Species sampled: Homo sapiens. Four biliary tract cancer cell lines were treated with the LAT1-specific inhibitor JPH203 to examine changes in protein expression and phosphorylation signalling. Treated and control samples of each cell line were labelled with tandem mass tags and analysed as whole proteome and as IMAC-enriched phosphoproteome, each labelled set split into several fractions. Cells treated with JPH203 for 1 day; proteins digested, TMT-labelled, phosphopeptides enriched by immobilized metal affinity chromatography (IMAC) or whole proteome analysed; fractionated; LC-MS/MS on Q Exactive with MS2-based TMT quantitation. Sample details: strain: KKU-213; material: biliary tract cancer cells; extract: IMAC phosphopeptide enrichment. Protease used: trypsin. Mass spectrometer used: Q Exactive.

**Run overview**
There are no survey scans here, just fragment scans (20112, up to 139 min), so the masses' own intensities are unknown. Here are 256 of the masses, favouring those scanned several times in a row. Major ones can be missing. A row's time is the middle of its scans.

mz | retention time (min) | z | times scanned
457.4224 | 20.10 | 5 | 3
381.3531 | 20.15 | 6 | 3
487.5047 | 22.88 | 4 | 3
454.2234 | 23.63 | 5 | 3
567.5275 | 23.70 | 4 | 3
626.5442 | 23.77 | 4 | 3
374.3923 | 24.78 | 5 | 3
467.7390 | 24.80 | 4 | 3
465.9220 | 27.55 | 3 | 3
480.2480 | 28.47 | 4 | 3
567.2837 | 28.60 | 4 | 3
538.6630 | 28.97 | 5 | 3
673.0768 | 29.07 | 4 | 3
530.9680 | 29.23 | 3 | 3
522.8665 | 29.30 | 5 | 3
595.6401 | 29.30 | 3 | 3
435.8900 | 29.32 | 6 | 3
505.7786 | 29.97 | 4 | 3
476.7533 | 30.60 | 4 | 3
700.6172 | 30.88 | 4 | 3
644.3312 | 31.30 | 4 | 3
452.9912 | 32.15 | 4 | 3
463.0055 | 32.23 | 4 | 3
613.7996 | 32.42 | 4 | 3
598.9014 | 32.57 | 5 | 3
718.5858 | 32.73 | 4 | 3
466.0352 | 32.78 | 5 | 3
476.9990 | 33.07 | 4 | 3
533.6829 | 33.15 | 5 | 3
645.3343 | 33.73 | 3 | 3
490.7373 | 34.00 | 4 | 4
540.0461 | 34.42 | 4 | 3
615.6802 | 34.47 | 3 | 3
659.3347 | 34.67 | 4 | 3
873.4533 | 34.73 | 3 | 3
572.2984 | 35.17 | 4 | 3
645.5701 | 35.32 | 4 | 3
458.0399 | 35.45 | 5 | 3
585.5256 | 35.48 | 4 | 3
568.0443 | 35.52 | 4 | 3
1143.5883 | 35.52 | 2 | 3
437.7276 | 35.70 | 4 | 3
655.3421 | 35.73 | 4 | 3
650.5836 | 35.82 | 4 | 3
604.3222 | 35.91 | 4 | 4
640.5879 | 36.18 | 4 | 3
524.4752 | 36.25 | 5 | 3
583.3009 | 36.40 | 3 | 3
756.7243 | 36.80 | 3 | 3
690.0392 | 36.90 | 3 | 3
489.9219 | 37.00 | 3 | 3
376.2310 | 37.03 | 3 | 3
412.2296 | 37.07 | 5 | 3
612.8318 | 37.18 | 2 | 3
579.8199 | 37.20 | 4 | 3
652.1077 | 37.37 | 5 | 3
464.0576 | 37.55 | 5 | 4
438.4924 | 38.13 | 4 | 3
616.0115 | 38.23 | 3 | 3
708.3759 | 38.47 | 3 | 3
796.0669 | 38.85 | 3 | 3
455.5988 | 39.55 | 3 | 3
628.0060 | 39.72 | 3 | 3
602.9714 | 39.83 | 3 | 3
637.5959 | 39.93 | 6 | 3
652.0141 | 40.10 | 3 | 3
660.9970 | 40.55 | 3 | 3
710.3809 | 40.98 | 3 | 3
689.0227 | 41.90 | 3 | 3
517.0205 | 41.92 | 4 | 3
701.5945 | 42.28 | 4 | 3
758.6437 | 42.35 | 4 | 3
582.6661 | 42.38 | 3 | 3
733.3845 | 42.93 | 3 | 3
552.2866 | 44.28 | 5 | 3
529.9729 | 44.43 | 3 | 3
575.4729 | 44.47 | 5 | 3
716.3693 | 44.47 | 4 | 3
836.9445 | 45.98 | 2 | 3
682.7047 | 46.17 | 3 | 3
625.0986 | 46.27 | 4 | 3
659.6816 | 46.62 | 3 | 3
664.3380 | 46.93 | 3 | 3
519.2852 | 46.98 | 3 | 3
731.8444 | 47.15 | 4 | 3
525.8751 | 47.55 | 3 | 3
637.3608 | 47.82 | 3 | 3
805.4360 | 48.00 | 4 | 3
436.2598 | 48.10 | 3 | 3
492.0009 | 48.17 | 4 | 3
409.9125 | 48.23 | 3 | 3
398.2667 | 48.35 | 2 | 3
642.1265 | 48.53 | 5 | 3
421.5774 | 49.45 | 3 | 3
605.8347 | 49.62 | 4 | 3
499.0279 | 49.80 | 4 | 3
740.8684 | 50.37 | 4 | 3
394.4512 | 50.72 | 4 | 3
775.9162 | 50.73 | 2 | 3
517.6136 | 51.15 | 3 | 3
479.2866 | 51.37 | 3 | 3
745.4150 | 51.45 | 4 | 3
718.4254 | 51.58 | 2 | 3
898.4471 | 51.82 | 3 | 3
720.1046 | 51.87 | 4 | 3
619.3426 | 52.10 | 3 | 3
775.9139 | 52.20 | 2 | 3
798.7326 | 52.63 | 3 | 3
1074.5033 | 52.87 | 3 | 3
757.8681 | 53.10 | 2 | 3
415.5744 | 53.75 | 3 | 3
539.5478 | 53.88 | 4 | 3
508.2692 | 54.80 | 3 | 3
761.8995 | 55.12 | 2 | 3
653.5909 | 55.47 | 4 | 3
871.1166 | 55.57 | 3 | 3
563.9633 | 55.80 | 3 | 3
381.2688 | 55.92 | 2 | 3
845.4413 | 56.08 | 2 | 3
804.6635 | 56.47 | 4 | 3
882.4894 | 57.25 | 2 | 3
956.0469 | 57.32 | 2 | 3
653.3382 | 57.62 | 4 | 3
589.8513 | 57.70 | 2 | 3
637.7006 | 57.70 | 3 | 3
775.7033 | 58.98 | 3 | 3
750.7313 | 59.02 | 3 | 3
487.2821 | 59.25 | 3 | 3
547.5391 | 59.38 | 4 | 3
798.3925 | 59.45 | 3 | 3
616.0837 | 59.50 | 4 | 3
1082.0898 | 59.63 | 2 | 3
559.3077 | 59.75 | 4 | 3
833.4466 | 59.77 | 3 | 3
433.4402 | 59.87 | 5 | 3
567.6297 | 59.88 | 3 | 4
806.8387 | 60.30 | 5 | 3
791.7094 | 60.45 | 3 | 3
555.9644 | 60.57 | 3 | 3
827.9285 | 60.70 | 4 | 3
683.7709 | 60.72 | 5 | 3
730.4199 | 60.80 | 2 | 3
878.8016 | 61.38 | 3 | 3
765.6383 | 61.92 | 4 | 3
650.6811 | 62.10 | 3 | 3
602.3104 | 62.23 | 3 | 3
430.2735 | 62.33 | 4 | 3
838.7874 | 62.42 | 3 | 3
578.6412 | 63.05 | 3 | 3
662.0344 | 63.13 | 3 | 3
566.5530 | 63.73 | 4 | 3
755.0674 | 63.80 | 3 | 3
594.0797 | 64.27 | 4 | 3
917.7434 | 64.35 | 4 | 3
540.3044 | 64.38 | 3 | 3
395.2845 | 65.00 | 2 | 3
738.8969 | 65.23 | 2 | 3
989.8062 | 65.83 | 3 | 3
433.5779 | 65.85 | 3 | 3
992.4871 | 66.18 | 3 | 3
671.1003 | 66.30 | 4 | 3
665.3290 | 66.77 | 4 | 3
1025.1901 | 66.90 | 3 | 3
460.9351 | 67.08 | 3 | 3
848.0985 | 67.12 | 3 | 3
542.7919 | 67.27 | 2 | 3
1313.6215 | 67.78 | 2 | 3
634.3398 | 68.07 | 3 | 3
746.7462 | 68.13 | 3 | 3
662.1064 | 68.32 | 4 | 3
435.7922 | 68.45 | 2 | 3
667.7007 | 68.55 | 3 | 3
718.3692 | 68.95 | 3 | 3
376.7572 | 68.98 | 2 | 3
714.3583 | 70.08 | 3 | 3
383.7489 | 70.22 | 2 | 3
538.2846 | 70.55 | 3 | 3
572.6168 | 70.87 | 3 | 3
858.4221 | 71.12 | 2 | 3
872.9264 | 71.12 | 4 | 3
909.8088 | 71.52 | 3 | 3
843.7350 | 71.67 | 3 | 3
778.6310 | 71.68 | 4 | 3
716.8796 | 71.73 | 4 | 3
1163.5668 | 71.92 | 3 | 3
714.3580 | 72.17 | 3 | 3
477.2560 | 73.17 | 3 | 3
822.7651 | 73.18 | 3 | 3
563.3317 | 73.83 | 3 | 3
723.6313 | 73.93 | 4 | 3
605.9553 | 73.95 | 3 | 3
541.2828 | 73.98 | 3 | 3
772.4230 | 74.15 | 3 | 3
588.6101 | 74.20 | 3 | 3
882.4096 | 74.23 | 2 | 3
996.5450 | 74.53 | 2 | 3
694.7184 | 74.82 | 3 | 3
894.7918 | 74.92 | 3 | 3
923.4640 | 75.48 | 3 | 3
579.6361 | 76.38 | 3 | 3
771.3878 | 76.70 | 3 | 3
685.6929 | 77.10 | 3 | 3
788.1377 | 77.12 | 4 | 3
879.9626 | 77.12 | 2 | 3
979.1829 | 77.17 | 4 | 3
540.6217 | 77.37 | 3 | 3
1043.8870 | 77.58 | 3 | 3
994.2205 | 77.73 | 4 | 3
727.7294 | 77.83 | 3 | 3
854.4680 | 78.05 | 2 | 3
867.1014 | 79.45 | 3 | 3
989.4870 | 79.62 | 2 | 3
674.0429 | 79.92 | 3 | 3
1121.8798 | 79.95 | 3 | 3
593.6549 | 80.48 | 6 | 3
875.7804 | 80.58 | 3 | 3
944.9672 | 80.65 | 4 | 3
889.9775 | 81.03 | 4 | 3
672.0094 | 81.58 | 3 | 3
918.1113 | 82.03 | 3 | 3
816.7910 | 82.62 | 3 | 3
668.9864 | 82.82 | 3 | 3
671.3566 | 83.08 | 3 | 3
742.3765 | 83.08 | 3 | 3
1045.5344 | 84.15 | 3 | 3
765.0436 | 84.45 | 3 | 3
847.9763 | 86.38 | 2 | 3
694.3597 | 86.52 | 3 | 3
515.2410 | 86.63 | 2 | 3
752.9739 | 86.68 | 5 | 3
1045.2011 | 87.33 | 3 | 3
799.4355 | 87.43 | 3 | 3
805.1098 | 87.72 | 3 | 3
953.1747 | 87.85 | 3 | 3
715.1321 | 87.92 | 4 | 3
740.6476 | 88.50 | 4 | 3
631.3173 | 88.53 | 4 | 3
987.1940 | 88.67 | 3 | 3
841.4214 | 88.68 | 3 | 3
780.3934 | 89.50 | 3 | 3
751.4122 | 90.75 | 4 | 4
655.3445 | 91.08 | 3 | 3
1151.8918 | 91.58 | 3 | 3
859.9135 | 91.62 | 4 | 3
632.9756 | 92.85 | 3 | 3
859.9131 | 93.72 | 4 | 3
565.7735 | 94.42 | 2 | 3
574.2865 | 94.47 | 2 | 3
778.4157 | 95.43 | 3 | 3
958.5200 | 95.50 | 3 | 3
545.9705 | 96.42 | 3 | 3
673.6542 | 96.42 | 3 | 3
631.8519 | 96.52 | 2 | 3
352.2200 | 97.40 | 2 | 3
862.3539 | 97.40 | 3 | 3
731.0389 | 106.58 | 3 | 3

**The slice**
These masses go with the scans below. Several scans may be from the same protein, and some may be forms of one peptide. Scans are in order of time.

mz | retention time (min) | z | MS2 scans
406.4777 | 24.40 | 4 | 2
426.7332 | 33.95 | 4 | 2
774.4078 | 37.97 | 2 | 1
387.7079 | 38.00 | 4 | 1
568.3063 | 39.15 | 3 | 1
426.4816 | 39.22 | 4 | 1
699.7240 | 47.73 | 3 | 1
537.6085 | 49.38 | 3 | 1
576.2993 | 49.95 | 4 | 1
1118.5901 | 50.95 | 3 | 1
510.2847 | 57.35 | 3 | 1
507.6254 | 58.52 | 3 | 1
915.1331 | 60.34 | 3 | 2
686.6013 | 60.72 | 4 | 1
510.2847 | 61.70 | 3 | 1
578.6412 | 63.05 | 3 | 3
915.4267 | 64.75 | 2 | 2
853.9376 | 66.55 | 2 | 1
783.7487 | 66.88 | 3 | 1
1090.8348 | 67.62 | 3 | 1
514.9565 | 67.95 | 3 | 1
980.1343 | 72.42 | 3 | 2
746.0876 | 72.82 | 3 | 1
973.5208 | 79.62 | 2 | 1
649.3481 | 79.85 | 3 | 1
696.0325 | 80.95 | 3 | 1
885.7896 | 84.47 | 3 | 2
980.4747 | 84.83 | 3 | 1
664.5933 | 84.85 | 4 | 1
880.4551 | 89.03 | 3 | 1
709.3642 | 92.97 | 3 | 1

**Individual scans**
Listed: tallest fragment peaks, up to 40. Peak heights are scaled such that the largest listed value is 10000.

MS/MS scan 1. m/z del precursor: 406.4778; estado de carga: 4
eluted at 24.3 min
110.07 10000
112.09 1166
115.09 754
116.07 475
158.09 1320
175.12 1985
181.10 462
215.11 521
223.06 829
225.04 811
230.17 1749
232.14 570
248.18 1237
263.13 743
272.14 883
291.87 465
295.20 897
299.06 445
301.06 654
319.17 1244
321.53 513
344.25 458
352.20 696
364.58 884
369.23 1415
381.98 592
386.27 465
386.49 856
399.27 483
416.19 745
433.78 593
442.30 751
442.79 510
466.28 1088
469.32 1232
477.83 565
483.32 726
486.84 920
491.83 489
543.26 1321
Leading candidate: [+229.1629]-RK[+229.1629]AS[+79.9663]VHSSGR - 0.99
Peak annotations:
mz,ion
110.07,immonium H
175.12,y1
230.17,cleaved tag
543.26,y5
158.09,y1-NH3
319.17,y3
112.09,immonium R-NH3
272.14,y5^2
442.30,b4-H3PO4^2
263.13,y5-H2O^2
381.98,precursor-H3PO4^4
232.14,y2
215.11,y2-NH3
491.83,b5-H3PO4^2
399.27,b3-NH3^2
386.27,b1

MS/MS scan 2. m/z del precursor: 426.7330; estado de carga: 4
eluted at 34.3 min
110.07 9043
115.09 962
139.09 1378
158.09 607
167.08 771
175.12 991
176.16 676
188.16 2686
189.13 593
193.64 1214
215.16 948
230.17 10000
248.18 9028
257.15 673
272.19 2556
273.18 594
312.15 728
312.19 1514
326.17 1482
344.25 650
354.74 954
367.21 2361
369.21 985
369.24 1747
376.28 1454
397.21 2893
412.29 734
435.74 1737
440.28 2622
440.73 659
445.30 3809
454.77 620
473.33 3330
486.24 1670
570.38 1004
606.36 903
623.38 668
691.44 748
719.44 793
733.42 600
Leading candidate: [+229.1629]-RAPT[+79.9663]VHEMPK[+229.1629] - 0.98
Peak annotations:
mz,ion
230.17,cleaved tag
110.07,immonium H
473.33,y2
440.28,b2-NH3
367.21,y4^2
435.74,y5^2
376.28,y1
193.64,b1^2
733.42,y4

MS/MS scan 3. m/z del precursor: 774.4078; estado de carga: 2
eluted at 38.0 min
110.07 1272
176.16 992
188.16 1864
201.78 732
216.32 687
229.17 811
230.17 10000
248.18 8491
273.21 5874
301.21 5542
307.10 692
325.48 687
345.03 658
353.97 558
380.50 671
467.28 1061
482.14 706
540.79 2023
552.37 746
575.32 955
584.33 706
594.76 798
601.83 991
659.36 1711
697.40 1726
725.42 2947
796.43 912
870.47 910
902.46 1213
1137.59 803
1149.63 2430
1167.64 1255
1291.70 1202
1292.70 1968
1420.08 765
Leading candidate: [+229.1629]-APT[+79.9663]VHEMPK[+229.1629] - 0.90
Peak annotations:
mz,ion
230.17,cleaved tag
273.21,a1
301.21,b1
725.42,precursor-H3PO4^2
1149.63,y8-H3PO4
110.07,immonium H
575.32,y8-H3PO4^2
870.47,y5

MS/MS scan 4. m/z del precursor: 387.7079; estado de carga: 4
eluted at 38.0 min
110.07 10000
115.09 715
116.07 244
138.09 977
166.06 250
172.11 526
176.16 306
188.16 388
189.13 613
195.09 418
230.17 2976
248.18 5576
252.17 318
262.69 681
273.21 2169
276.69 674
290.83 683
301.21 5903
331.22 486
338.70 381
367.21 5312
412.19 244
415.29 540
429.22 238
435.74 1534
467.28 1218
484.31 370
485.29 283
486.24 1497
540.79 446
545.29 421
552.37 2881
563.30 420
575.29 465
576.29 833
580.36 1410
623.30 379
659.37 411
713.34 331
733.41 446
Against scan 2, this peptide measures about 156.10 Da lighter. The peaks in common include scan 2's y4, y4^2 and y5^2.
Leading candidate: [+229.1629]-APT[+79.9663]VHEMPK[+229.1629] - 0.70
Peak annotations:
mz,ion
110.07,immonium H
301.21,b1
367.21,y4^2
230.17,cleaved tag
273.21,a1
435.74,y5^2
580.36,b4-H3PO4
290.83,y5^3
733.41,y4

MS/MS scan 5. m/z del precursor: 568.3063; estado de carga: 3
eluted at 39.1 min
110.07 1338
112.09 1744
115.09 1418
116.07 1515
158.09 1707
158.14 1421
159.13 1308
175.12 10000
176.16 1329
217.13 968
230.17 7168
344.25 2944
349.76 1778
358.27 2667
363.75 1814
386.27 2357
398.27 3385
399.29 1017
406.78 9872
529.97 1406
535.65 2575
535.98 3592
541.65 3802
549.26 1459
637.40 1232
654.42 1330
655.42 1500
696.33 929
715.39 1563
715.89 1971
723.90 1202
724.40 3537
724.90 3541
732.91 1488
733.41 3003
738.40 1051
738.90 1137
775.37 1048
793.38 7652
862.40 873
Leading candidate: [+229.1629]-RK[+229.1629]S[+79.9663]PFGSTER - 0.99
Peak annotations:
mz,ion
175.12,y1
406.78,b3-H3PO4^2
793.38,y7
230.17,cleaved tag
535.98,precursor-H3PO4^3+i
535.65,precursor-H3PO4^3
386.27,b1
363.75,b2-NH3^2
112.09,immonium R-NH3
158.09,y1-NH3
549.26,y5
775.37,y7-H2O
696.33,y6
862.40,y8-H3PO4

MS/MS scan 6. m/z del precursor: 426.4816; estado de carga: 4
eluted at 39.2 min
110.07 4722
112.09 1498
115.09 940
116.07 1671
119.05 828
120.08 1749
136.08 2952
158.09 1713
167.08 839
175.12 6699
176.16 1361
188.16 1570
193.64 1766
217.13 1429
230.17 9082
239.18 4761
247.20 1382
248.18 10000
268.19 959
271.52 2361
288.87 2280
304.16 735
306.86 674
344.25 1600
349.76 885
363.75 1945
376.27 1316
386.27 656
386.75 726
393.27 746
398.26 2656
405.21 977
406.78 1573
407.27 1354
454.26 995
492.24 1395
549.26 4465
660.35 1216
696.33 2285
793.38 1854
The same neutral mass as scan 5, in a different charge state and at about the same time. The peaks in common include scan 5's b1, y1, y5, y6 and y7.
Leading candidate: [+229.1629]-RK[+229.1629]S[+79.9663]PFGSTER - 0.99
Peak annotations:
mz,ion
230.17,cleaved tag
175.12,y1
549.26,y5
696.33,y6
363.75,b2-NH3^2
793.38,y7
193.64,b1^2
120.08,immonium F
158.09,y1-NH3
406.78,b3-H3PO4^2
112.09,immonium R-NH3
492.24,y4
405.21,y3
304.16,y2
386.27,b1

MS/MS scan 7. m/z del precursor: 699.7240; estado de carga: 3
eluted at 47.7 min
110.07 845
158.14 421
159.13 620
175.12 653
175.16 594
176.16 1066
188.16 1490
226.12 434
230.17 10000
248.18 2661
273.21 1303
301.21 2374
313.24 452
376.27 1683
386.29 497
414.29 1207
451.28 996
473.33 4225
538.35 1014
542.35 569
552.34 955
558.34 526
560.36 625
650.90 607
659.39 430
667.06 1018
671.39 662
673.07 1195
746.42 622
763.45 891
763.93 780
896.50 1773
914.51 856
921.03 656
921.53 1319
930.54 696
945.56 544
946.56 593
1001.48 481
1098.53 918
Leading candidate: [+229.1629]-AIGSTSK[+229.1629]PQES[+79.9663]PK[+229.1629] - 0.99
Peak annotations:
mz,ion
230.17,cleaved tag
473.33,y2
301.21,b1
896.50,y6-H3PO4
376.27,y1
273.21,a1
414.29,b2
667.06,precursor-H3PO4^3
552.34,b7^2
763.93,b11-H3PO4^2
671.39,y4-H3PO4
746.42,b6
542.35,y3-H3PO4
558.34,b4
386.29,a2
659.39,b5

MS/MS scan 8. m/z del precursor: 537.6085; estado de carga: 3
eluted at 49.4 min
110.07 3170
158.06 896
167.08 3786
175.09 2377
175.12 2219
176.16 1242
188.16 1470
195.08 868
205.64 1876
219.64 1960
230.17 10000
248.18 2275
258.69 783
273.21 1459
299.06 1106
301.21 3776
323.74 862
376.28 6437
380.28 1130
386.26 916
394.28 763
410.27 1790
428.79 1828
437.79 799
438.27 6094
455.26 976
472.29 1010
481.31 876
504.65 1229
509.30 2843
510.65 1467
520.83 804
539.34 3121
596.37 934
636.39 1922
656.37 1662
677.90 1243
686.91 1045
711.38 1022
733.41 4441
Leading candidate: [+229.1629]-AHAGGGSGGSGAGGPAGR as its M+1 isotope - 0.30
Peak annotations:
mz,ion
230.17,cleaved tag
438.27,b2
301.21,b1
110.07,immonium H
509.30,b3
175.12,y1
219.64,b2^2
410.27,a2
273.21,a1
481.31,a3

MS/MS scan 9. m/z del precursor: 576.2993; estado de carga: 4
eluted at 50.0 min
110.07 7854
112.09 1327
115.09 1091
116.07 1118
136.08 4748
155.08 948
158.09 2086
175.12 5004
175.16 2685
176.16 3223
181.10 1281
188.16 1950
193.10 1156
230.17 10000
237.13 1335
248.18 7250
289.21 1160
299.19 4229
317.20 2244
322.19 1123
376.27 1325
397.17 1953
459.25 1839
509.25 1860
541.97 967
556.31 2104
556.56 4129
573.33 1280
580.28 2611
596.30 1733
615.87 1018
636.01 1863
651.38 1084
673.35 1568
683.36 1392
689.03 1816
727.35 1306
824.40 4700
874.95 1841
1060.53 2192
Leading candidate: [+229.1629]-S[+79.9663]PGETSK[+229.1629]PRPFAGGGYR - 0.85
Peak annotations:
mz,ion
230.17,cleaved tag
175.12,y1
136.08,immonium Y
824.40,y8
580.28,y6
1060.53,y10-NH3
158.09,y1-NH3
397.17,b1
636.01,y16^3
509.25,y5
683.36,b5-H3PO4
112.09,immonium R-NH3
727.35,y7

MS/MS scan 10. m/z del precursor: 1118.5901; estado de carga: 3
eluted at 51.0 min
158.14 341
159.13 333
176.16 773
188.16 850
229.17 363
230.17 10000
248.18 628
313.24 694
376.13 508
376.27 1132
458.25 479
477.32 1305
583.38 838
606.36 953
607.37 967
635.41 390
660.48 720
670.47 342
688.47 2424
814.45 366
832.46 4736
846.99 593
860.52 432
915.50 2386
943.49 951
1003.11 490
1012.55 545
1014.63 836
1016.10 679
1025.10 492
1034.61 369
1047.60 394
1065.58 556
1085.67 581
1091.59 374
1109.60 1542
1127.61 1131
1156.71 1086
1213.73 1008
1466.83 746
Leading candidate: [+229.1629]-TK[+229.1629]PTQAAGPSS[+79.9663]PQK[+229.1629]PPT[+79.9663]PEETK[+229.1629] - 0.75 or [+229.1629]-TK[+229.1629]PTQAAGPS[+79.9663]SPQK[+229.1629]PPT[+79.9663]PEETK[+229.1629] - 0.25
The site of the modification is ambiguous.
Peak annotations under the best match:
mz,ion
230.17,cleaved tag
832.46,y5
688.47,b2
915.50,y6-H3PO4
1109.60,y8-H3PO4
477.32,y2
376.27,y1
1156.71,b7
1213.73,b8
607.37,b8^2
606.36,y3
583.38,internal-PQK[+229.1629]
1014.63,b5
1466.83,b11-H3PO4
660.48,a2
1085.67,b6
1065.58,b14-NH3^2
1012.55,y7-H3PO4
376.13,internal-PPT[+79.9663]
1025.10,b14-H3PO4^2
458.25,y6-H3PO4^2
814.45,y5-H2O
670.47,b2-H2O

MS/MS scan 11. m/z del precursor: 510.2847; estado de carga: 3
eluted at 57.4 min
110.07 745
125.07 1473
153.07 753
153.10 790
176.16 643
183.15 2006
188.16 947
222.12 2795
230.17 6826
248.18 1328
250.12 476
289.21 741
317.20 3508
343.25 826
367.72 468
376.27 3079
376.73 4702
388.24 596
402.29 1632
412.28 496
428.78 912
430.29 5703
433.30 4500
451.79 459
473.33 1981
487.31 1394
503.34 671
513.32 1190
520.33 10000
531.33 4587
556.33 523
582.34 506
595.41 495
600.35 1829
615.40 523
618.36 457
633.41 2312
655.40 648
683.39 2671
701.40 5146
Leading candidate: [+229.1629]-SITST[+79.9663]PLSGK[+229.1629] - 0.95
Peak annotations:
mz,ion
520.33,y3
230.17,cleaved tag
430.29,b2
701.40,b5-H3PO4
531.33,b3
433.30,y2
317.20,b1
376.27,y1
633.41,y4
600.35,b4-H2O
402.29,a2
513.32,b3-H2O
289.21,a1
503.34,a3
615.40,y4-H2O
412.28,b2-H2O
618.36,b4

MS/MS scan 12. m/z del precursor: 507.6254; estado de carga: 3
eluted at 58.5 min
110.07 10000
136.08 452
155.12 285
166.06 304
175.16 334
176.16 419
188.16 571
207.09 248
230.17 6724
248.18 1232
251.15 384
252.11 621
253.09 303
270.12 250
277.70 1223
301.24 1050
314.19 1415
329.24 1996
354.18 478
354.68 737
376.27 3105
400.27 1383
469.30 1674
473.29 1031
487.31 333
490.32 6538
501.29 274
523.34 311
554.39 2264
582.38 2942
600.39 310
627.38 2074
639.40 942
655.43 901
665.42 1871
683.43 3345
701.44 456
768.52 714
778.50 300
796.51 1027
Leading candidate: [+229.1629]-VASLT[+79.9663]LHNK[+229.1629] - 0.85 or [+229.1629]-VAS[+79.9663]LTLHNK[+229.1629] - 0.15
The site of the modification is ambiguous.
Peak annotations under the best match:
mz,ion
110.07,immonium H
230.17,cleaved tag
490.32,y2
683.43,b5-H3PO4
376.27,y1
582.38,b4-H2O
627.38,y3
329.24,b1
469.30,b3-H2O
314.19,y3^2
400.27,b2
301.24,a1
473.29,y2-NH3
796.51,b6-H3PO4
252.11,internal-HN
251.15,internal-LH
487.31,b3
600.39,b4

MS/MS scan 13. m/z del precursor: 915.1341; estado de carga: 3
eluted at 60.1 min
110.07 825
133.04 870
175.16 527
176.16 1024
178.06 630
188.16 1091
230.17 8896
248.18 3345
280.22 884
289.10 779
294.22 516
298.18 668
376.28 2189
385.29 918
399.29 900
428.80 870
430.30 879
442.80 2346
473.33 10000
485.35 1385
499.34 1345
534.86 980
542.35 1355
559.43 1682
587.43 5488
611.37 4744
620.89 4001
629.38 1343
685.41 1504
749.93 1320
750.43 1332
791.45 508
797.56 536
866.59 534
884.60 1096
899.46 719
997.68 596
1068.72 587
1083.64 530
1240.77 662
Leading candidate: [+229.1629]-K[+229.1629]PLSLAGDEETEC[+57.0215]QSS[+79.9663]PK[+229.1629] - 0.95
Peak annotations:
mz,ion
473.33,y2
230.17,cleaved tag
587.43,b1
620.89,b8^2
442.80,b4^2
376.28,y1
559.43,a1
685.41,b9^2
542.35,y3-H3PO4
499.34,b5^2
629.38,y4-H3PO4
750.43,b10^2+i
749.93,b10^2
884.60,b4
534.86,b6^2
399.29,b3^2
133.04,immonium C(cam)
289.10,internal-C[+57.0215]Q
298.18,internal-PLS
1240.77,b8
997.68,b5
1068.72,b6
797.56,b3
866.59,b4-H2O
294.22,b1^2
791.45,b11-H2O^2

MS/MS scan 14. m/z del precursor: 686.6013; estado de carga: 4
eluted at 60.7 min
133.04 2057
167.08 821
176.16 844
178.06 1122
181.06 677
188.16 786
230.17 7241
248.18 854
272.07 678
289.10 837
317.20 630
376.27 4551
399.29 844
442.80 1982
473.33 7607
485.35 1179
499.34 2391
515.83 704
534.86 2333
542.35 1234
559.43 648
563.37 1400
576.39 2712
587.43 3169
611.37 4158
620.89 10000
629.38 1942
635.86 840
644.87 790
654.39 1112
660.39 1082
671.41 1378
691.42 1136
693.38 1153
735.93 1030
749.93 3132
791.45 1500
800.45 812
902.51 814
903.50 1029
The same neutral mass as scan 13, at another charge. Recurring here: scan 13's b3^2, b4^2, b5^2, b6^2, b8^2, b10^2, y1 and y2.
Leading candidate: [+229.1629]-K[+229.1629]PLSLAGDEETEC[+57.0215]QSS[+79.9663]PK[+229.1629] - 0.95
Peak annotations:
mz,ion
620.89,b8^2
473.33,y2
230.17,cleaved tag
376.27,y1
587.43,b1
749.93,b10^2
499.34,b5^2
534.86,b6^2
133.04,immonium C(cam)
442.80,b4^2
629.38,y4-H3PO4
791.45,b11-H2O^2
563.37,b7^2
542.35,y3-H3PO4
399.29,b3^2
289.10,internal-C[+57.0215]Q
800.45,b11^2
559.43,a1

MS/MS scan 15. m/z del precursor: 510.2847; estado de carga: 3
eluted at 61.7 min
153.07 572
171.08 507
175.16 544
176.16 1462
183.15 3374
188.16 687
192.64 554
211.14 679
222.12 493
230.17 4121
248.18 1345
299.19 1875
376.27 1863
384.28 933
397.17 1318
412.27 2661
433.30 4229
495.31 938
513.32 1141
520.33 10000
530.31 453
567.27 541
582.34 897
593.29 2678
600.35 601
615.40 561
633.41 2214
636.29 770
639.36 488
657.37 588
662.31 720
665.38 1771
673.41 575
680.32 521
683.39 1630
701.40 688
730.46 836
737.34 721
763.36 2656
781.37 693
The same precursor as scan 11, but 4 min later. A modification may sit on another residue here, which would move the fragments between the two sites. The peaks in common include that scan's y1, y2, y3 and y4.
Leading candidate: [+229.1629]-S[+79.9663]ITSTPLSGK[+229.1629] - 0.99
Peak annotations:
mz,ion
520.33,y3
433.30,y2
230.17,cleaved tag
183.15,internal-PL-CO
593.29,b3-H2O
412.27,b2-H3PO4
633.41,y4
376.27,y1
397.17,b1
513.32,b3-H3PO4
730.46,y5
781.37,b5-H2O
701.40,b5-H3PO4
211.14,internal-PL
600.35,b4-H3PO4
615.40,y4-H2O
680.32,b4-H2O

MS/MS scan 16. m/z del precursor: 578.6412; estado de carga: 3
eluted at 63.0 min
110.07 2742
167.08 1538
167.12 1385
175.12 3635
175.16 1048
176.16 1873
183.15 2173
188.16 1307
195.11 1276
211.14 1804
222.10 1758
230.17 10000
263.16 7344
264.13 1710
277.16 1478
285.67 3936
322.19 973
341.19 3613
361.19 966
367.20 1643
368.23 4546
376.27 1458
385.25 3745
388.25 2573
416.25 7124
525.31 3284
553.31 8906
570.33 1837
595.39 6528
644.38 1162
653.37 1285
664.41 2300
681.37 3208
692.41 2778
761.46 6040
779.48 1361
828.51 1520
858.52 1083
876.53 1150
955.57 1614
Leading candidate: [+229.1629]-WHQPPPS[+79.9663]PLPLR - 0.99
Peak annotations:
mz,ion
230.17,cleaved tag
553.31,b2
416.25,b1
595.39,y5
761.46,y7-H3PO4
368.23,y3-NH3
385.25,y3
175.12,y1
341.19,b3^2
525.31,a2
681.37,b3
110.07,immonium H
388.25,a1
664.41,y6-H3PO4
183.15,internal-PL-CO
211.14,internal-PL
955.57,y9-H3PO4
277.16,b2^2
167.12,internal-PP-CO
653.37,a3
195.11,internal-PP
858.52,y8-H3PO4

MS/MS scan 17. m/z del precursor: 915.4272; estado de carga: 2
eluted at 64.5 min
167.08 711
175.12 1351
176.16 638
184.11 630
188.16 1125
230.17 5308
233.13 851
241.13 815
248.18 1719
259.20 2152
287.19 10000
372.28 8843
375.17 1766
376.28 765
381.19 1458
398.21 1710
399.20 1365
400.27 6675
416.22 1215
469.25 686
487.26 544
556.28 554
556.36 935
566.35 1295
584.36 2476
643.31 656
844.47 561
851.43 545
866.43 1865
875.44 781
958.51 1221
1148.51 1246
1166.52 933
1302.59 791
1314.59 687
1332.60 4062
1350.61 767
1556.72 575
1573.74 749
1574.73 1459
Leading candidate: [+229.1629]-GLPSPYNMSS[+79.9663]APGSR - 0.90 or [+229.1629]-GLPSPYNMS[+79.9663]SAPGSR - 0.05
The site of the modification is ambiguous.
Peak annotations under the best match:
mz,ion
287.19,b1
372.28,a2
400.27,b2
230.17,cleaved tag
1332.60,y13-H3PO4
584.36,b4
259.20,a1
866.43,precursor-H3PO4^2
375.17,internal-PYN
398.21,y4-H2O
399.20,y4-NH3
175.12,y1
566.35,b4-H2O
1148.51,y11-H3PO4
958.51,b7
416.22,y4
556.36,a4
469.25,y5-H2O
643.31,y7-H3PO4
844.47,b6
556.28,y6-H3PO4
487.26,y5

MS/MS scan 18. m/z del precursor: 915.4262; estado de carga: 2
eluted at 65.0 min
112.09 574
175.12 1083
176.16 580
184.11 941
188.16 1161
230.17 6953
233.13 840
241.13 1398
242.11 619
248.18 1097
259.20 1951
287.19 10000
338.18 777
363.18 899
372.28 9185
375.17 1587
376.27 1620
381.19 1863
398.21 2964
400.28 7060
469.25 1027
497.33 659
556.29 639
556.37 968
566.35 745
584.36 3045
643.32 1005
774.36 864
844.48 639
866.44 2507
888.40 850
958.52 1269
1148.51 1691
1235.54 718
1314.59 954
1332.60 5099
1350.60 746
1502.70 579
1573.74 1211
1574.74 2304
Same precursor as scan 17. A modification may sit on another residue here, which would move the fragments between the two sites. Recurring here: scan 17's b1, b2, b4, b6, b7 and y1.
Leading candidate: [+229.1629]-GLPSPYNMSSAPGS[+79.9663]R - 0.98
Peak annotations:
mz,ion
287.19,b1
372.28,a2
400.28,b2
230.17,cleaved tag
1332.60,y13-H3PO4
584.36,b4
398.21,y4-H3PO4
866.44,precursor-H3PO4^2
259.20,a1
1148.51,y11-H3PO4
375.17,internal-PYN
958.52,b7
175.12,y1
469.25,y5-H3PO4
643.32,y7-H3PO4
556.37,a4
774.36,y8-H3PO4
888.40,y9-H3PO4
566.35,b4-H2O
1235.54,y12-H3PO4
497.33,b3
556.29,y6-H3PO4
844.48,b6
112.09,immonium R-NH3

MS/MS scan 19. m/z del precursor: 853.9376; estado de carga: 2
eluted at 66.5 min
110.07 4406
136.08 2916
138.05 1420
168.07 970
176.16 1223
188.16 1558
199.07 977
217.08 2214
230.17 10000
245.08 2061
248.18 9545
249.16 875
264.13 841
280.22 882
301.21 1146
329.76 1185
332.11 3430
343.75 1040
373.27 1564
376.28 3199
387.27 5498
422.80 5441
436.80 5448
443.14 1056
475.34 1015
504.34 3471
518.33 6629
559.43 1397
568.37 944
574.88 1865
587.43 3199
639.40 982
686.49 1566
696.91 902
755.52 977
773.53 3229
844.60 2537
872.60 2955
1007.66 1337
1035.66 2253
Leading candidate: [+229.1629]-K[+229.1629]VSVYLEDT[+79.9663]D - 0.99
Peak annotations:
mz,ion
230.17,cleaved tag
518.33,b5^2
332.11,y3-H3PO4
773.53,b3
587.43,b1
872.60,b4
136.08,immonium Y
844.60,a4
1035.66,b5
217.08,y2-H3PO4
574.88,b6^2
686.49,b2
559.43,a1
1007.66,a5
639.40,b7^2
755.52,b3-H2O
696.91,b8^2

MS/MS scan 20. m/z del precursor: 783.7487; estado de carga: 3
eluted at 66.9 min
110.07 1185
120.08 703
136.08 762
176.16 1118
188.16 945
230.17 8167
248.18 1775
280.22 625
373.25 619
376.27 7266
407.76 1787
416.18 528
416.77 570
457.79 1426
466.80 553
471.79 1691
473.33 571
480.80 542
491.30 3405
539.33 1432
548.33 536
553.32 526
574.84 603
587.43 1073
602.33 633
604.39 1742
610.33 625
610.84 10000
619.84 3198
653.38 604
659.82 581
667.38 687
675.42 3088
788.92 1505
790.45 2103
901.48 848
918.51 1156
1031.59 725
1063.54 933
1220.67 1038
Leading candidate: [+229.1629]-K[+229.1629]TGS[+79.9663]QYDIQDAIDK[+229.1629] - 0.95
Peak annotations:
mz,ion
610.84,b7-H3PO4^2
230.17,cleaved tag
376.27,y1
491.30,y2
675.42,y4
790.45,y5
407.76,b4-H3PO4^2
604.39,y3
471.79,b5-H3PO4^2
788.92,b10-H3PO4^2
918.51,y6
587.43,b1
1220.67,b7-H3PO4
901.48,y6-NH3
136.08,immonium Y
1031.59,y7
667.38,b8-H3PO4^2
373.25,b3^2
659.82,b7^2
553.32,b6-H3PO4^2

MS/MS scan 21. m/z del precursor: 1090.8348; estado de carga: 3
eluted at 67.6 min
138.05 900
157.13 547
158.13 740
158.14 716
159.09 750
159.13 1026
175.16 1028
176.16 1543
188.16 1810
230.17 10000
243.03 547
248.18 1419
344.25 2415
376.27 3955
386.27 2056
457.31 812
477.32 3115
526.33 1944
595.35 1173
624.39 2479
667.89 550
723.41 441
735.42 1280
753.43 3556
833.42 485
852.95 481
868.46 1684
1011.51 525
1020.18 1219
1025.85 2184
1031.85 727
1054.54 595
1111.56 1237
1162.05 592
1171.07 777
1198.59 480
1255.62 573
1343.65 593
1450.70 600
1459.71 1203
Leading candidate: [+229.1629]-RASSK[+229.1629]GGGGY[+79.9663]TC[+57.0215]QS[+79.9663]GSGWDEFTK[+229.1629] - 0.15 or [+229.1629]-RAS[+79.9663]SK[+229.1629]GGGGYTC[+57.0215]QS[+79.9663]GSGWDEFTK[+229.1629] - 0.15 or [+229.1629]-RAS[+79.9663]S[+79.9663]K[+229.1629]GGGGYTC[+57.0215]QSGSGWDEFTK[+229.1629] - 0.10 or [+229.1629]-RAS[+79.9663]SK[+229.1629]GGGGY[+79.9663]TC[+57.0215]QSGSGWDEFTK[+229.1629] - 0.10
The site of the modification is ambiguous.
Peak annotations under the best match:
mz,ion
230.17,cleaved tag
376.27,y1
753.43,y4
477.32,y2
624.39,y3
386.27,b1
526.33,b3-H2O
868.46,y5
735.42,y4-H2O
1111.56,y7
457.31,b2
159.09,immonium W
1054.54,y6
1255.62,y9
1198.59,y8

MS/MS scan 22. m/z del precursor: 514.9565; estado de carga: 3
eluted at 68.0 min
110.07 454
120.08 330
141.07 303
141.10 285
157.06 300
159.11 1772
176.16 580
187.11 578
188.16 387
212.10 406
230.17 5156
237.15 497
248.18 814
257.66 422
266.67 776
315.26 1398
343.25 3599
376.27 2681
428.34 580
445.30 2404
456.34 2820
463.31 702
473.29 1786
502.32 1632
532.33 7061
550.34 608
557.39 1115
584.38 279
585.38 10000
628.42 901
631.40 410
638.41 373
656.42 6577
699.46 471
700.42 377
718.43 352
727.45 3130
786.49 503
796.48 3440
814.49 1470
Leading candidate: [+229.1629]-LLEAASVS[+79.9663]SK[+229.1629] - 0.60 or [+229.1629]-LLEAASVSS[+79.9663]K[+229.1629] - 0.35
The site of the modification is ambiguous.
Peak annotations under the best match:
mz,ion
585.38,b3
532.33,y3-H3PO4
656.42,b4
230.17,cleaved tag
343.25,b1
796.48,b6-H2O
727.45,b5
456.34,b2
376.27,y1
445.30,y2-H2O
159.11,internal-SV-CO
814.49,b6
315.26,a1
557.39,a3
628.42,a4
266.67,y3-H3PO4^2
463.31,y2
428.34,a2
187.11,internal-SV
786.49,a6
699.46,a5
631.40,y4-H3PO4
638.41,b4-H2O
718.43,y5-H3PO4

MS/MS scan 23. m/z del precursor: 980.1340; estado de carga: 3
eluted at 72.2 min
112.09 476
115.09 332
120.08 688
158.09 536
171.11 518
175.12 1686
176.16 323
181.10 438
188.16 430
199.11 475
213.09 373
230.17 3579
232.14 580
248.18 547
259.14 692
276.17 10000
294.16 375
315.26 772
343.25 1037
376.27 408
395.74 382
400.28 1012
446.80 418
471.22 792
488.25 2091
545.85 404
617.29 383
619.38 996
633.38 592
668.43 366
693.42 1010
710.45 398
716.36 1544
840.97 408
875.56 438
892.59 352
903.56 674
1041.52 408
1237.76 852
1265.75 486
Leading candidate: [+229.1629]-LGPGRPLPTFPTSEC[+57.0215]TS[+79.9663]DVEPDTR - 0.35 or [+229.1629]-LGPGRPLPTFPTSEC[+57.0215]T[+79.9663]SDVEPDTR - 0.25 or [+229.1629]-LGPGRPLPTFPTS[+79.9663]EC[+57.0215]TSDVEPDTR - 0.20 or [+229.1629]-LGPGRPLPTFPT[+79.9663]SEC[+57.0215]TSDVEPDTR - 0.10
The site of the modification is ambiguous.
Peak annotations under the best match:
mz,ion
276.17,y2
230.17,cleaved tag
488.25,y4
175.12,y1
716.36,y6
343.25,b1
400.28,b2
693.42,b5-NH3
1237.76,a10
471.22,y4-NH3
315.26,a1
259.14,y2-NH3
120.08,immonium F
903.56,b7-NH3
633.38,b10^2
158.09,y1-NH3
171.11,internal-PT-CO
1265.75,b10
112.09,immonium R-NH3
199.11,internal-PT
181.10,internal-PT-H2O
710.45,b5
617.29,y5
395.74,b6-NH3^2
213.09,internal-PD

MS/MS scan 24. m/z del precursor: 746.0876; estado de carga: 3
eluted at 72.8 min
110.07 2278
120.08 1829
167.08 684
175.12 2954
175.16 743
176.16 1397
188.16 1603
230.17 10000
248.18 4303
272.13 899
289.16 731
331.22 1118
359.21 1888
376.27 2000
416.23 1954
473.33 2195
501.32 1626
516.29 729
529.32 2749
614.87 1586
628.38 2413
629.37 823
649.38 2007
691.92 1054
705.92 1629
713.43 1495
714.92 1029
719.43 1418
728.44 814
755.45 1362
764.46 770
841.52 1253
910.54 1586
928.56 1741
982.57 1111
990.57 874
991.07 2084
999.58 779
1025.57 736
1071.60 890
Leading candidate: [+229.1629]-EGIVK[+229.1629]QDS[+79.9663]LVINLNR - 0.99
Peak annotations:
mz,ion
230.17,cleaved tag
175.12,y1
529.32,b3
628.38,b4
649.38,b8-H3PO4^2
416.23,b2
359.21,b1
705.92,b9-H3PO4^2
501.32,a3
614.87,b7^2
910.54,y8-H3PO4
713.43,precursor-H3PO4^3
755.45,b10-H3PO4^2
841.52,y7
331.22,a1
272.13,y2-NH3
629.37,y5
728.44,y6
1025.57,y9-H3PO4
289.16,y2
516.29,y4

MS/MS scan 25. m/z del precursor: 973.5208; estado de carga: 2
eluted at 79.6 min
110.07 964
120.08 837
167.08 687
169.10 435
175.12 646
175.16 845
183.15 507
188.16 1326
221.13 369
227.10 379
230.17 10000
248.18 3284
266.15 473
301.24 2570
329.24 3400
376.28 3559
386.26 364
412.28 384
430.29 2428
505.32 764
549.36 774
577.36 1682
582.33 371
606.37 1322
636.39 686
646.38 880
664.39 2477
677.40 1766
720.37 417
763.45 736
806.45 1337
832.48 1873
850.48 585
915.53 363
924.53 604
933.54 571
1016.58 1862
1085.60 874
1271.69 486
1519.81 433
Leading candidate: [+229.1629]-VTFSVS[+79.9663]PIEATEK[+229.1629] - 0.99
Peak annotations:
mz,ion
230.17,cleaved tag
376.28,y1
329.24,b1
301.24,a1
664.39,b4
430.29,b2
832.48,b6-H3PO4
1016.58,y7
677.40,y4
577.36,b3
806.45,y5
606.37,y3
646.38,b4-H2O
1085.60,y8-H3PO4
120.08,immonium F
549.36,a3
505.32,y2
763.45,b5
636.39,a4
924.53,precursor-H3PO4^2
1271.69,y10-H3PO4
1519.81,y12-H3PO4
412.28,b2-H2O

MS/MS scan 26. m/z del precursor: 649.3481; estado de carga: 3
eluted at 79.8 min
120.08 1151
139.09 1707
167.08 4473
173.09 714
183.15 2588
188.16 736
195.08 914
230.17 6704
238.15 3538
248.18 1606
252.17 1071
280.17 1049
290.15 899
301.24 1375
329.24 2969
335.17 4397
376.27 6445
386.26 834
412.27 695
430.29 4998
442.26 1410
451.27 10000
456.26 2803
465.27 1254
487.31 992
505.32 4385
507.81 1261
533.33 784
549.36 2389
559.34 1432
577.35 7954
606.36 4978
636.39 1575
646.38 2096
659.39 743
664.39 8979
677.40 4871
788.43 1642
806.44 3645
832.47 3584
The same neutral mass as scan 25, at another charge and at about the same time. Recurring here: that scan's b2, b3, b4, y1, y2, y3, y4 and y5.
Leading candidate: [+229.1629]-VTFSVS[+79.9663]PIEATEK[+229.1629] - 0.99
Peak annotations:
mz,ion
664.39,b4
577.35,b3
230.17,cleaved tag
376.27,y1
430.29,b2
606.36,y3
677.40,y4
505.32,y2
806.44,y5
832.47,b6-H3PO4
329.24,b1
549.36,a3
646.38,b4-H2O
788.43,y5-H2O
636.39,a4
559.34,b3-H2O
301.24,a1
120.08,immonium F
487.31,y2-H2O
659.39,y4-H2O
173.09,internal-AT
412.27,b2-H2O

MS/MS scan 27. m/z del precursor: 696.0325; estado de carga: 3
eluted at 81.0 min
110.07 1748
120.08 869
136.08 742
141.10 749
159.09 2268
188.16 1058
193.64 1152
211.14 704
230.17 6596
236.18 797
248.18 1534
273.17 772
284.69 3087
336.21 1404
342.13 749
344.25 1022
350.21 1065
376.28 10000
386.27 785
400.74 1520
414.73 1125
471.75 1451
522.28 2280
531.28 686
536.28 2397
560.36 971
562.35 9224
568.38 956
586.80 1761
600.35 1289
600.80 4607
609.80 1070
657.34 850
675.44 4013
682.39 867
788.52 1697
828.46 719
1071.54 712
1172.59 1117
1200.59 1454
Leading candidate: [+229.1629]-RLS[+79.9663]MENEELLWK[+229.1629] - 0.99
Peak annotations:
mz,ion
376.28,y1
562.35,y2
230.17,cleaved tag
600.80,b8-H3PO4^2
675.44,y3
284.69,b3-H3PO4^2
536.28,b7-H3PO4^2
159.09,immonium W
788.52,y4
1200.59,b8-H3PO4
471.75,b6-H3PO4^2
193.64,b1^2
414.73,b5-H3PO4^2
350.21,b4-H3PO4^2
568.38,b3-H3PO4
657.34,b9-H3PO4^2
386.27,b1
273.17,y2-NH3^2
828.46,b5-H3PO4
1071.54,b7-H3PO4

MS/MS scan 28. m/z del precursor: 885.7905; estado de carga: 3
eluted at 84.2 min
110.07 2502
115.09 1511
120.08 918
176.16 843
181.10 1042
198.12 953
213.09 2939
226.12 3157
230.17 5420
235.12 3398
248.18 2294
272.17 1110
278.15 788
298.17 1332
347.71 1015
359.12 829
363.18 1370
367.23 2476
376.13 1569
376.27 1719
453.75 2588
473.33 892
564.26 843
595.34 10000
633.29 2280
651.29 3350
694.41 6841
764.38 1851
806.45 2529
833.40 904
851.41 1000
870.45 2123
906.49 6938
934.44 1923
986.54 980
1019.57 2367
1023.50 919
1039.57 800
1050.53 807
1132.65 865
Leading candidate: [+229.1629]-HLDVPDIIIT[+79.9663]PPTPTGM[+15.9949]M[+15.9949]LPR - 0.50 or [+229.1629]-HLDVPDIIITPPT[+79.9663]PTGM[+15.9949]M[+15.9949]LPR - 0.40
The site of the modification is ambiguous.
Peak annotations under the best match:
mz,ion
595.34,b3
906.49,b6
694.41,b4
230.17,cleaved tag
213.09,internal-PD
453.75,b6^2
110.07,immonium H
367.23,b1
1019.57,b7
870.45,y8-CH4SO
934.44,y8
376.13,internal-T[+79.9663]PP
298.17,b3^2
272.17,y2
347.71,b4^2
1132.65,b8

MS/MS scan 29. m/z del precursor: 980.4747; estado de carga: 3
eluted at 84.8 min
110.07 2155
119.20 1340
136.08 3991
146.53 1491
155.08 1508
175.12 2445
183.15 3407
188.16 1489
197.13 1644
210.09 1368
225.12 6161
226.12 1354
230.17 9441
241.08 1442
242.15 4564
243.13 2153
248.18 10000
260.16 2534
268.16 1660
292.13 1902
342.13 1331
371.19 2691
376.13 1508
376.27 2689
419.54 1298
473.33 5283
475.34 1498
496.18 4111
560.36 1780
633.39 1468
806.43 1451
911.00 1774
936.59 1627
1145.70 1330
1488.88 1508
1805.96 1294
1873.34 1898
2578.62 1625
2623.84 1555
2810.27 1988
Leading candidate: not identified

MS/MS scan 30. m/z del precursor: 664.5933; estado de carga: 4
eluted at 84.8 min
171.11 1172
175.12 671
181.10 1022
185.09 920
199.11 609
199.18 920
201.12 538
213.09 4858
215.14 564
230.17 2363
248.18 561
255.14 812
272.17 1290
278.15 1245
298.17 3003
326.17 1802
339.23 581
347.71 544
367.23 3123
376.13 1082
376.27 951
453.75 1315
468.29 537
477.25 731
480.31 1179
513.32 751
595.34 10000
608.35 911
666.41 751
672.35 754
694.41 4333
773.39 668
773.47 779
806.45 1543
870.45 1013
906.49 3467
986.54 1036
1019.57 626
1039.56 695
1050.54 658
Leading candidate: [+229.1629]-HLDVPDIIIT[+79.9663]PPTPTGM[+15.9949]M[+15.9949]LPR - 0.50 or [+229.1629]-HLDVPDIIITPPT[+79.9663]PTGM[+15.9949]M[+15.9949]LPR - 0.25 or [+229.1629]-HLDVPDIIITPPTPT[+79.9663]GM[+15.9949]M[+15.9949]LPR - 0.10
The site of the modification is ambiguous.
Peak annotations under the best match:
mz,ion
595.34,b3
213.09,internal-PD
694.41,b4
906.49,b6
367.23,b1
298.17,b3^2
230.17,cleaved tag
326.17,internal-PDI
453.75,b6^2
272.17,y2
480.31,b2
171.11,internal-PT-CO
376.13,internal-T[+79.9663]PP
181.10,internal-PT-H2O
870.45,y8-CH4SO
185.09,internal-PD-CO
255.14,y2-NH3
672.35,y6-CH4SO
666.41,a4
175.12,y1
773.39,y7-CH4SO
1019.57,b7
199.11,internal-PT
339.23,a1
347.71,b4^2
468.29,y4-CH4SO

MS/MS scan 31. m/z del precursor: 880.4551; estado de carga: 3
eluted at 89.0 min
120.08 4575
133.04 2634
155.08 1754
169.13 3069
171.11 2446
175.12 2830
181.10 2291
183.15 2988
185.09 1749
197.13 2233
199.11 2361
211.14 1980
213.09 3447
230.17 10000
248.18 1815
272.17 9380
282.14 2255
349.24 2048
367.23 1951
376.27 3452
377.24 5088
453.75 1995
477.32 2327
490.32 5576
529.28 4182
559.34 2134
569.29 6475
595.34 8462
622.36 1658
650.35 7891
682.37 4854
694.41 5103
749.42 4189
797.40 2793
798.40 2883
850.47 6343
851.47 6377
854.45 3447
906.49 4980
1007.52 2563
Leading candidate: [+229.1629]-HLDVPDIIIT[+79.9663]PPTPTGM[+15.9949]MLPR - 0.60 or [+229.1629]-HLDVPDIIITPPT[+79.9663]PTGM[+15.9949]MLPR - 0.10 or [+229.1629]-HLDVPDIIITPPT[+79.9663]PTGMM[+15.9949]LPR - 0.10 or [+229.1629]-HLDVPDIIITPPTPT[+79.9663]GM[+15.9949]MLPR - 0.10
The site of the modification is ambiguous.
Peak annotations under the best match:
mz,ion
230.17,cleaved tag
272.17,y2
595.34,b3
694.41,b4
906.49,b6
854.45,y8-CH4SO
175.12,y1
453.75,b6^2
367.23,b1

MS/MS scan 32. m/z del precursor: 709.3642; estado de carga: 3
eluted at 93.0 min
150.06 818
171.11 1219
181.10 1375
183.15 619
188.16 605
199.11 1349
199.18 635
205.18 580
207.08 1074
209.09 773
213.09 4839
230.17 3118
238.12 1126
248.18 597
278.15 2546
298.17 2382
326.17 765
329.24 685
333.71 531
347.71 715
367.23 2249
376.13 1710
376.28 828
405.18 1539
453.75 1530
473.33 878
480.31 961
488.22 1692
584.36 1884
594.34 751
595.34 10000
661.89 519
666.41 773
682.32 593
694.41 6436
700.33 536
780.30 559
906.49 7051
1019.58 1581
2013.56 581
Leading candidate: [+229.1629]-HLDVPDIIITPPT[+79.9663]PTGM - 0.50 or [+229.1629]-HLDVPDIIIT[+79.9663]PPTPTGM - 0.45
The site of the modification is ambiguous.
Peak annotations under the best match:
mz,ion
595.34,b3
906.49,b6
694.41,b4
213.09,internal-PD
230.17,cleaved tag
298.17,b3^2
367.23,b1
376.13,internal-PPT[+79.9663]
488.22,y5-H3PO4
1019.58,b7
405.18,y4
453.75,b6^2
181.10,internal-TP-H2O
199.11,internal-TP
171.11,internal-TP-CO
207.08,y2
480.31,b2
150.06,y1
666.41,a4
326.17,internal-PDI
347.71,b4^2
682.32,y7-H3PO4
780.30,y7

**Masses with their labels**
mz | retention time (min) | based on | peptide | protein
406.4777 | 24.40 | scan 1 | [+229.1629]-RK[+229.1629]AS[+79.9663]VHSSGR | SUPT16H
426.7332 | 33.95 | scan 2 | [+229.1629]-RAPT[+79.9663]VHEMPK[+229.1629] | PIERCE1
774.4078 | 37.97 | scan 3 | [+229.1629]-APT[+79.9663]VHEMPK[+229.1629] | PIERCE1
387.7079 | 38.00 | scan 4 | [+229.1629]-APT[+79.9663]VHEMPK[+229.1629] (uncertain) | PIERCE1, if the peptide is right
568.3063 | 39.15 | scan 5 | [+229.1629]-RK[+229.1629]S[+79.9663]PFGSTER | MSL1
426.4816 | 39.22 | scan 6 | [+229.1629]-RK[+229.1629]S[+79.9663]PFGSTER | MSL1
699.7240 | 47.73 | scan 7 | [+229.1629]-AIGSTSK[+229.1629]PQES[+79.9663]PK[+229.1629] | XRCC1
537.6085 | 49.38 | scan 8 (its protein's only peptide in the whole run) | [+229.1629]-AHAGGGSGGSGAGGPAGR as its M+1 isotope (only a guess) | SIN3B, if the peptide is right (rests on one peptide)
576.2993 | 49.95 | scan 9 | [+229.1629]-S[+79.9663]PGETSK[+229.1629]PRPFAGGGYR | NSFL1C
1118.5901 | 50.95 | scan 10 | [+229.1629]-TK[+229.1629]PTQAAGPSS[+79.9663]PQK[+229.1629]PPT[+79.9663]PEETK[+229.1629] (site uncertain) | XRCC1
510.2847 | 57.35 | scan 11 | [+229.1629]-SITST[+79.9663]PLSGK[+229.1629] | RAI14
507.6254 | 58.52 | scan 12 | [+229.1629]-VASLT[+79.9663]LHNK[+229.1629] (site uncertain) | RAI14
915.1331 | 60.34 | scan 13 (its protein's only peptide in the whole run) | [+229.1629]-K[+229.1629]PLSLAGDEETEC[+57.0215]QSS[+79.9663]PK[+229.1629] | TRPT1 (rests on one peptide)
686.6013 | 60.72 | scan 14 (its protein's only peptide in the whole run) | [+229.1629]-K[+229.1629]PLSLAGDEETEC[+57.0215]QSS[+79.9663]PK[+229.1629] | TRPT1 (rests on one peptide)
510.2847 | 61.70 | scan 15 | [+229.1629]-S[+79.9663]ITSTPLSGK[+229.1629] | RAI14
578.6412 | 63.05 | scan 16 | [+229.1629]-WHQPPPS[+79.9663]PLPLR | MSL1
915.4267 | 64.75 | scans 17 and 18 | [+229.1629]-GLPSPYNMSSAPGS[+79.9663]R | DSP
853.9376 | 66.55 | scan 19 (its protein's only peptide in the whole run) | [+229.1629]-K[+229.1629]VSVYLEDT[+79.9663]D | MPZL2 (rests on one peptide)
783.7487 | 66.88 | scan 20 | [+229.1629]-K[+229.1629]TGS[+79.9663]QYDIQDAIDK[+229.1629] | DSP
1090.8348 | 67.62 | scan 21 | [+229.1629]-RASSK[+229.1629]GGGGY[+79.9663]TC[+57.0215]QS[+79.9663]GSGWDEFTK[+229.1629] (only a guess) | DSP, if the peptide is right
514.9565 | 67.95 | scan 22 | [+229.1629]-LLEAASVS[+79.9663]SK[+229.1629] (site uncertain) | DSP
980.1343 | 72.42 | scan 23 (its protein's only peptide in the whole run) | [+229.1629]-LGPGRPLPTFPTSEC[+57.0215]TS[+79.9663]DVEPDTR (site uncertain) | DDX54 (rests on one peptide)
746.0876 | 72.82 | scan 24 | [+229.1629]-EGIVK[+229.1629]QDS[+79.9663]LVINLNR | SUPT16H
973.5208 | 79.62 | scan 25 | [+229.1629]-VTFSVS[+79.9663]PIEATEK[+229.1629] | MTUS1
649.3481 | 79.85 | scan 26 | [+229.1629]-VTFSVS[+79.9663]PIEATEK[+229.1629] | MTUS1
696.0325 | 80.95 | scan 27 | [+229.1629]-RLS[+79.9663]MENEELLWK[+229.1629] | MTUS1
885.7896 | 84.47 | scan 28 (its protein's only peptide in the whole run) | [+229.1629]-HLDVPDIIIT[+79.9663]PPTPTGM[+15.9949]M[+15.9949]LPR (site uncertain) | C16orf74 (rests on one peptide)
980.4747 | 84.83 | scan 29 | unknown | -
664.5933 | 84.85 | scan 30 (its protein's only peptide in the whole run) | [+229.1629]-HLDVPDIIIT[+79.9663]PPTPTGM[+15.9949]M[+15.9949]LPR (site uncertain) | C16orf74 (rests on one peptide)
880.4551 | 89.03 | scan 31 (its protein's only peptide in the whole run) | [+229.1629]-HLDVPDIIIT[+79.9663]PPTPTGM[+15.9949]MLPR (site uncertain) | C16orf74 (rests on one peptide)
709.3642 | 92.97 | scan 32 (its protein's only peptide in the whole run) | [+229.1629]-HLDVPDIIITPPT[+79.9663]PTGM (site uncertain) | C16orf74 (rests on one peptide)

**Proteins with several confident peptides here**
- Scans 1 and 24: 2 peptides of FACT complex subunit SPT16 (SUPT16H, Q9Y5B9). These scans cover residues 643-657 and 1020-1029 of its 1047 residues.
- Scans 2 and 3: 2 peptides of Piercer of microtubule wall 1 protein (PIERCE1, Q5BN46). These scans cover residues 66-75 of its 136 residues. Scan 4 may belong here too.
- Scans 5, 6 and 16: 2 peptides of Male-specific lethal 1 homolog (MSL1, Q68DK7). These scans cover residues 331-340 and 436-447 of its 614 residues.
- Scans 7 and 10: 2 peptides of DNA repair protein XRCC1 (XRCC1, P18887). These scans cover residues 231-243 and 437-458 of its 633 residues.
- Scans 11, 12 and 15: 2 peptides of Ankycorbin (RAI14, Q9P0K7). These scans cover residues 293-302 and 356-364 of its 980 residues.
- Scans 17, 18, 20 and 22: 3 peptides of Desmoplakin (DSP, P15924). These scans cover residues 2523-2536 and 2802-2826 of its 2871 residues. Scan 21 may belong here too.
- Scans 25, 26 and 27: 2 peptides of Microtubule-associated tumor suppressor 1 (MTUS1, Q9ULD2). These scans cover residues 438-450 and 1222-1233 of its 1270 residues.
- Scans 28, 30, 31 and 32: 2 peptides of Uncharacterized protein C16orf74 (C16orf74, Q96GX8). These scans cover residues 32-52 of its 76 residues.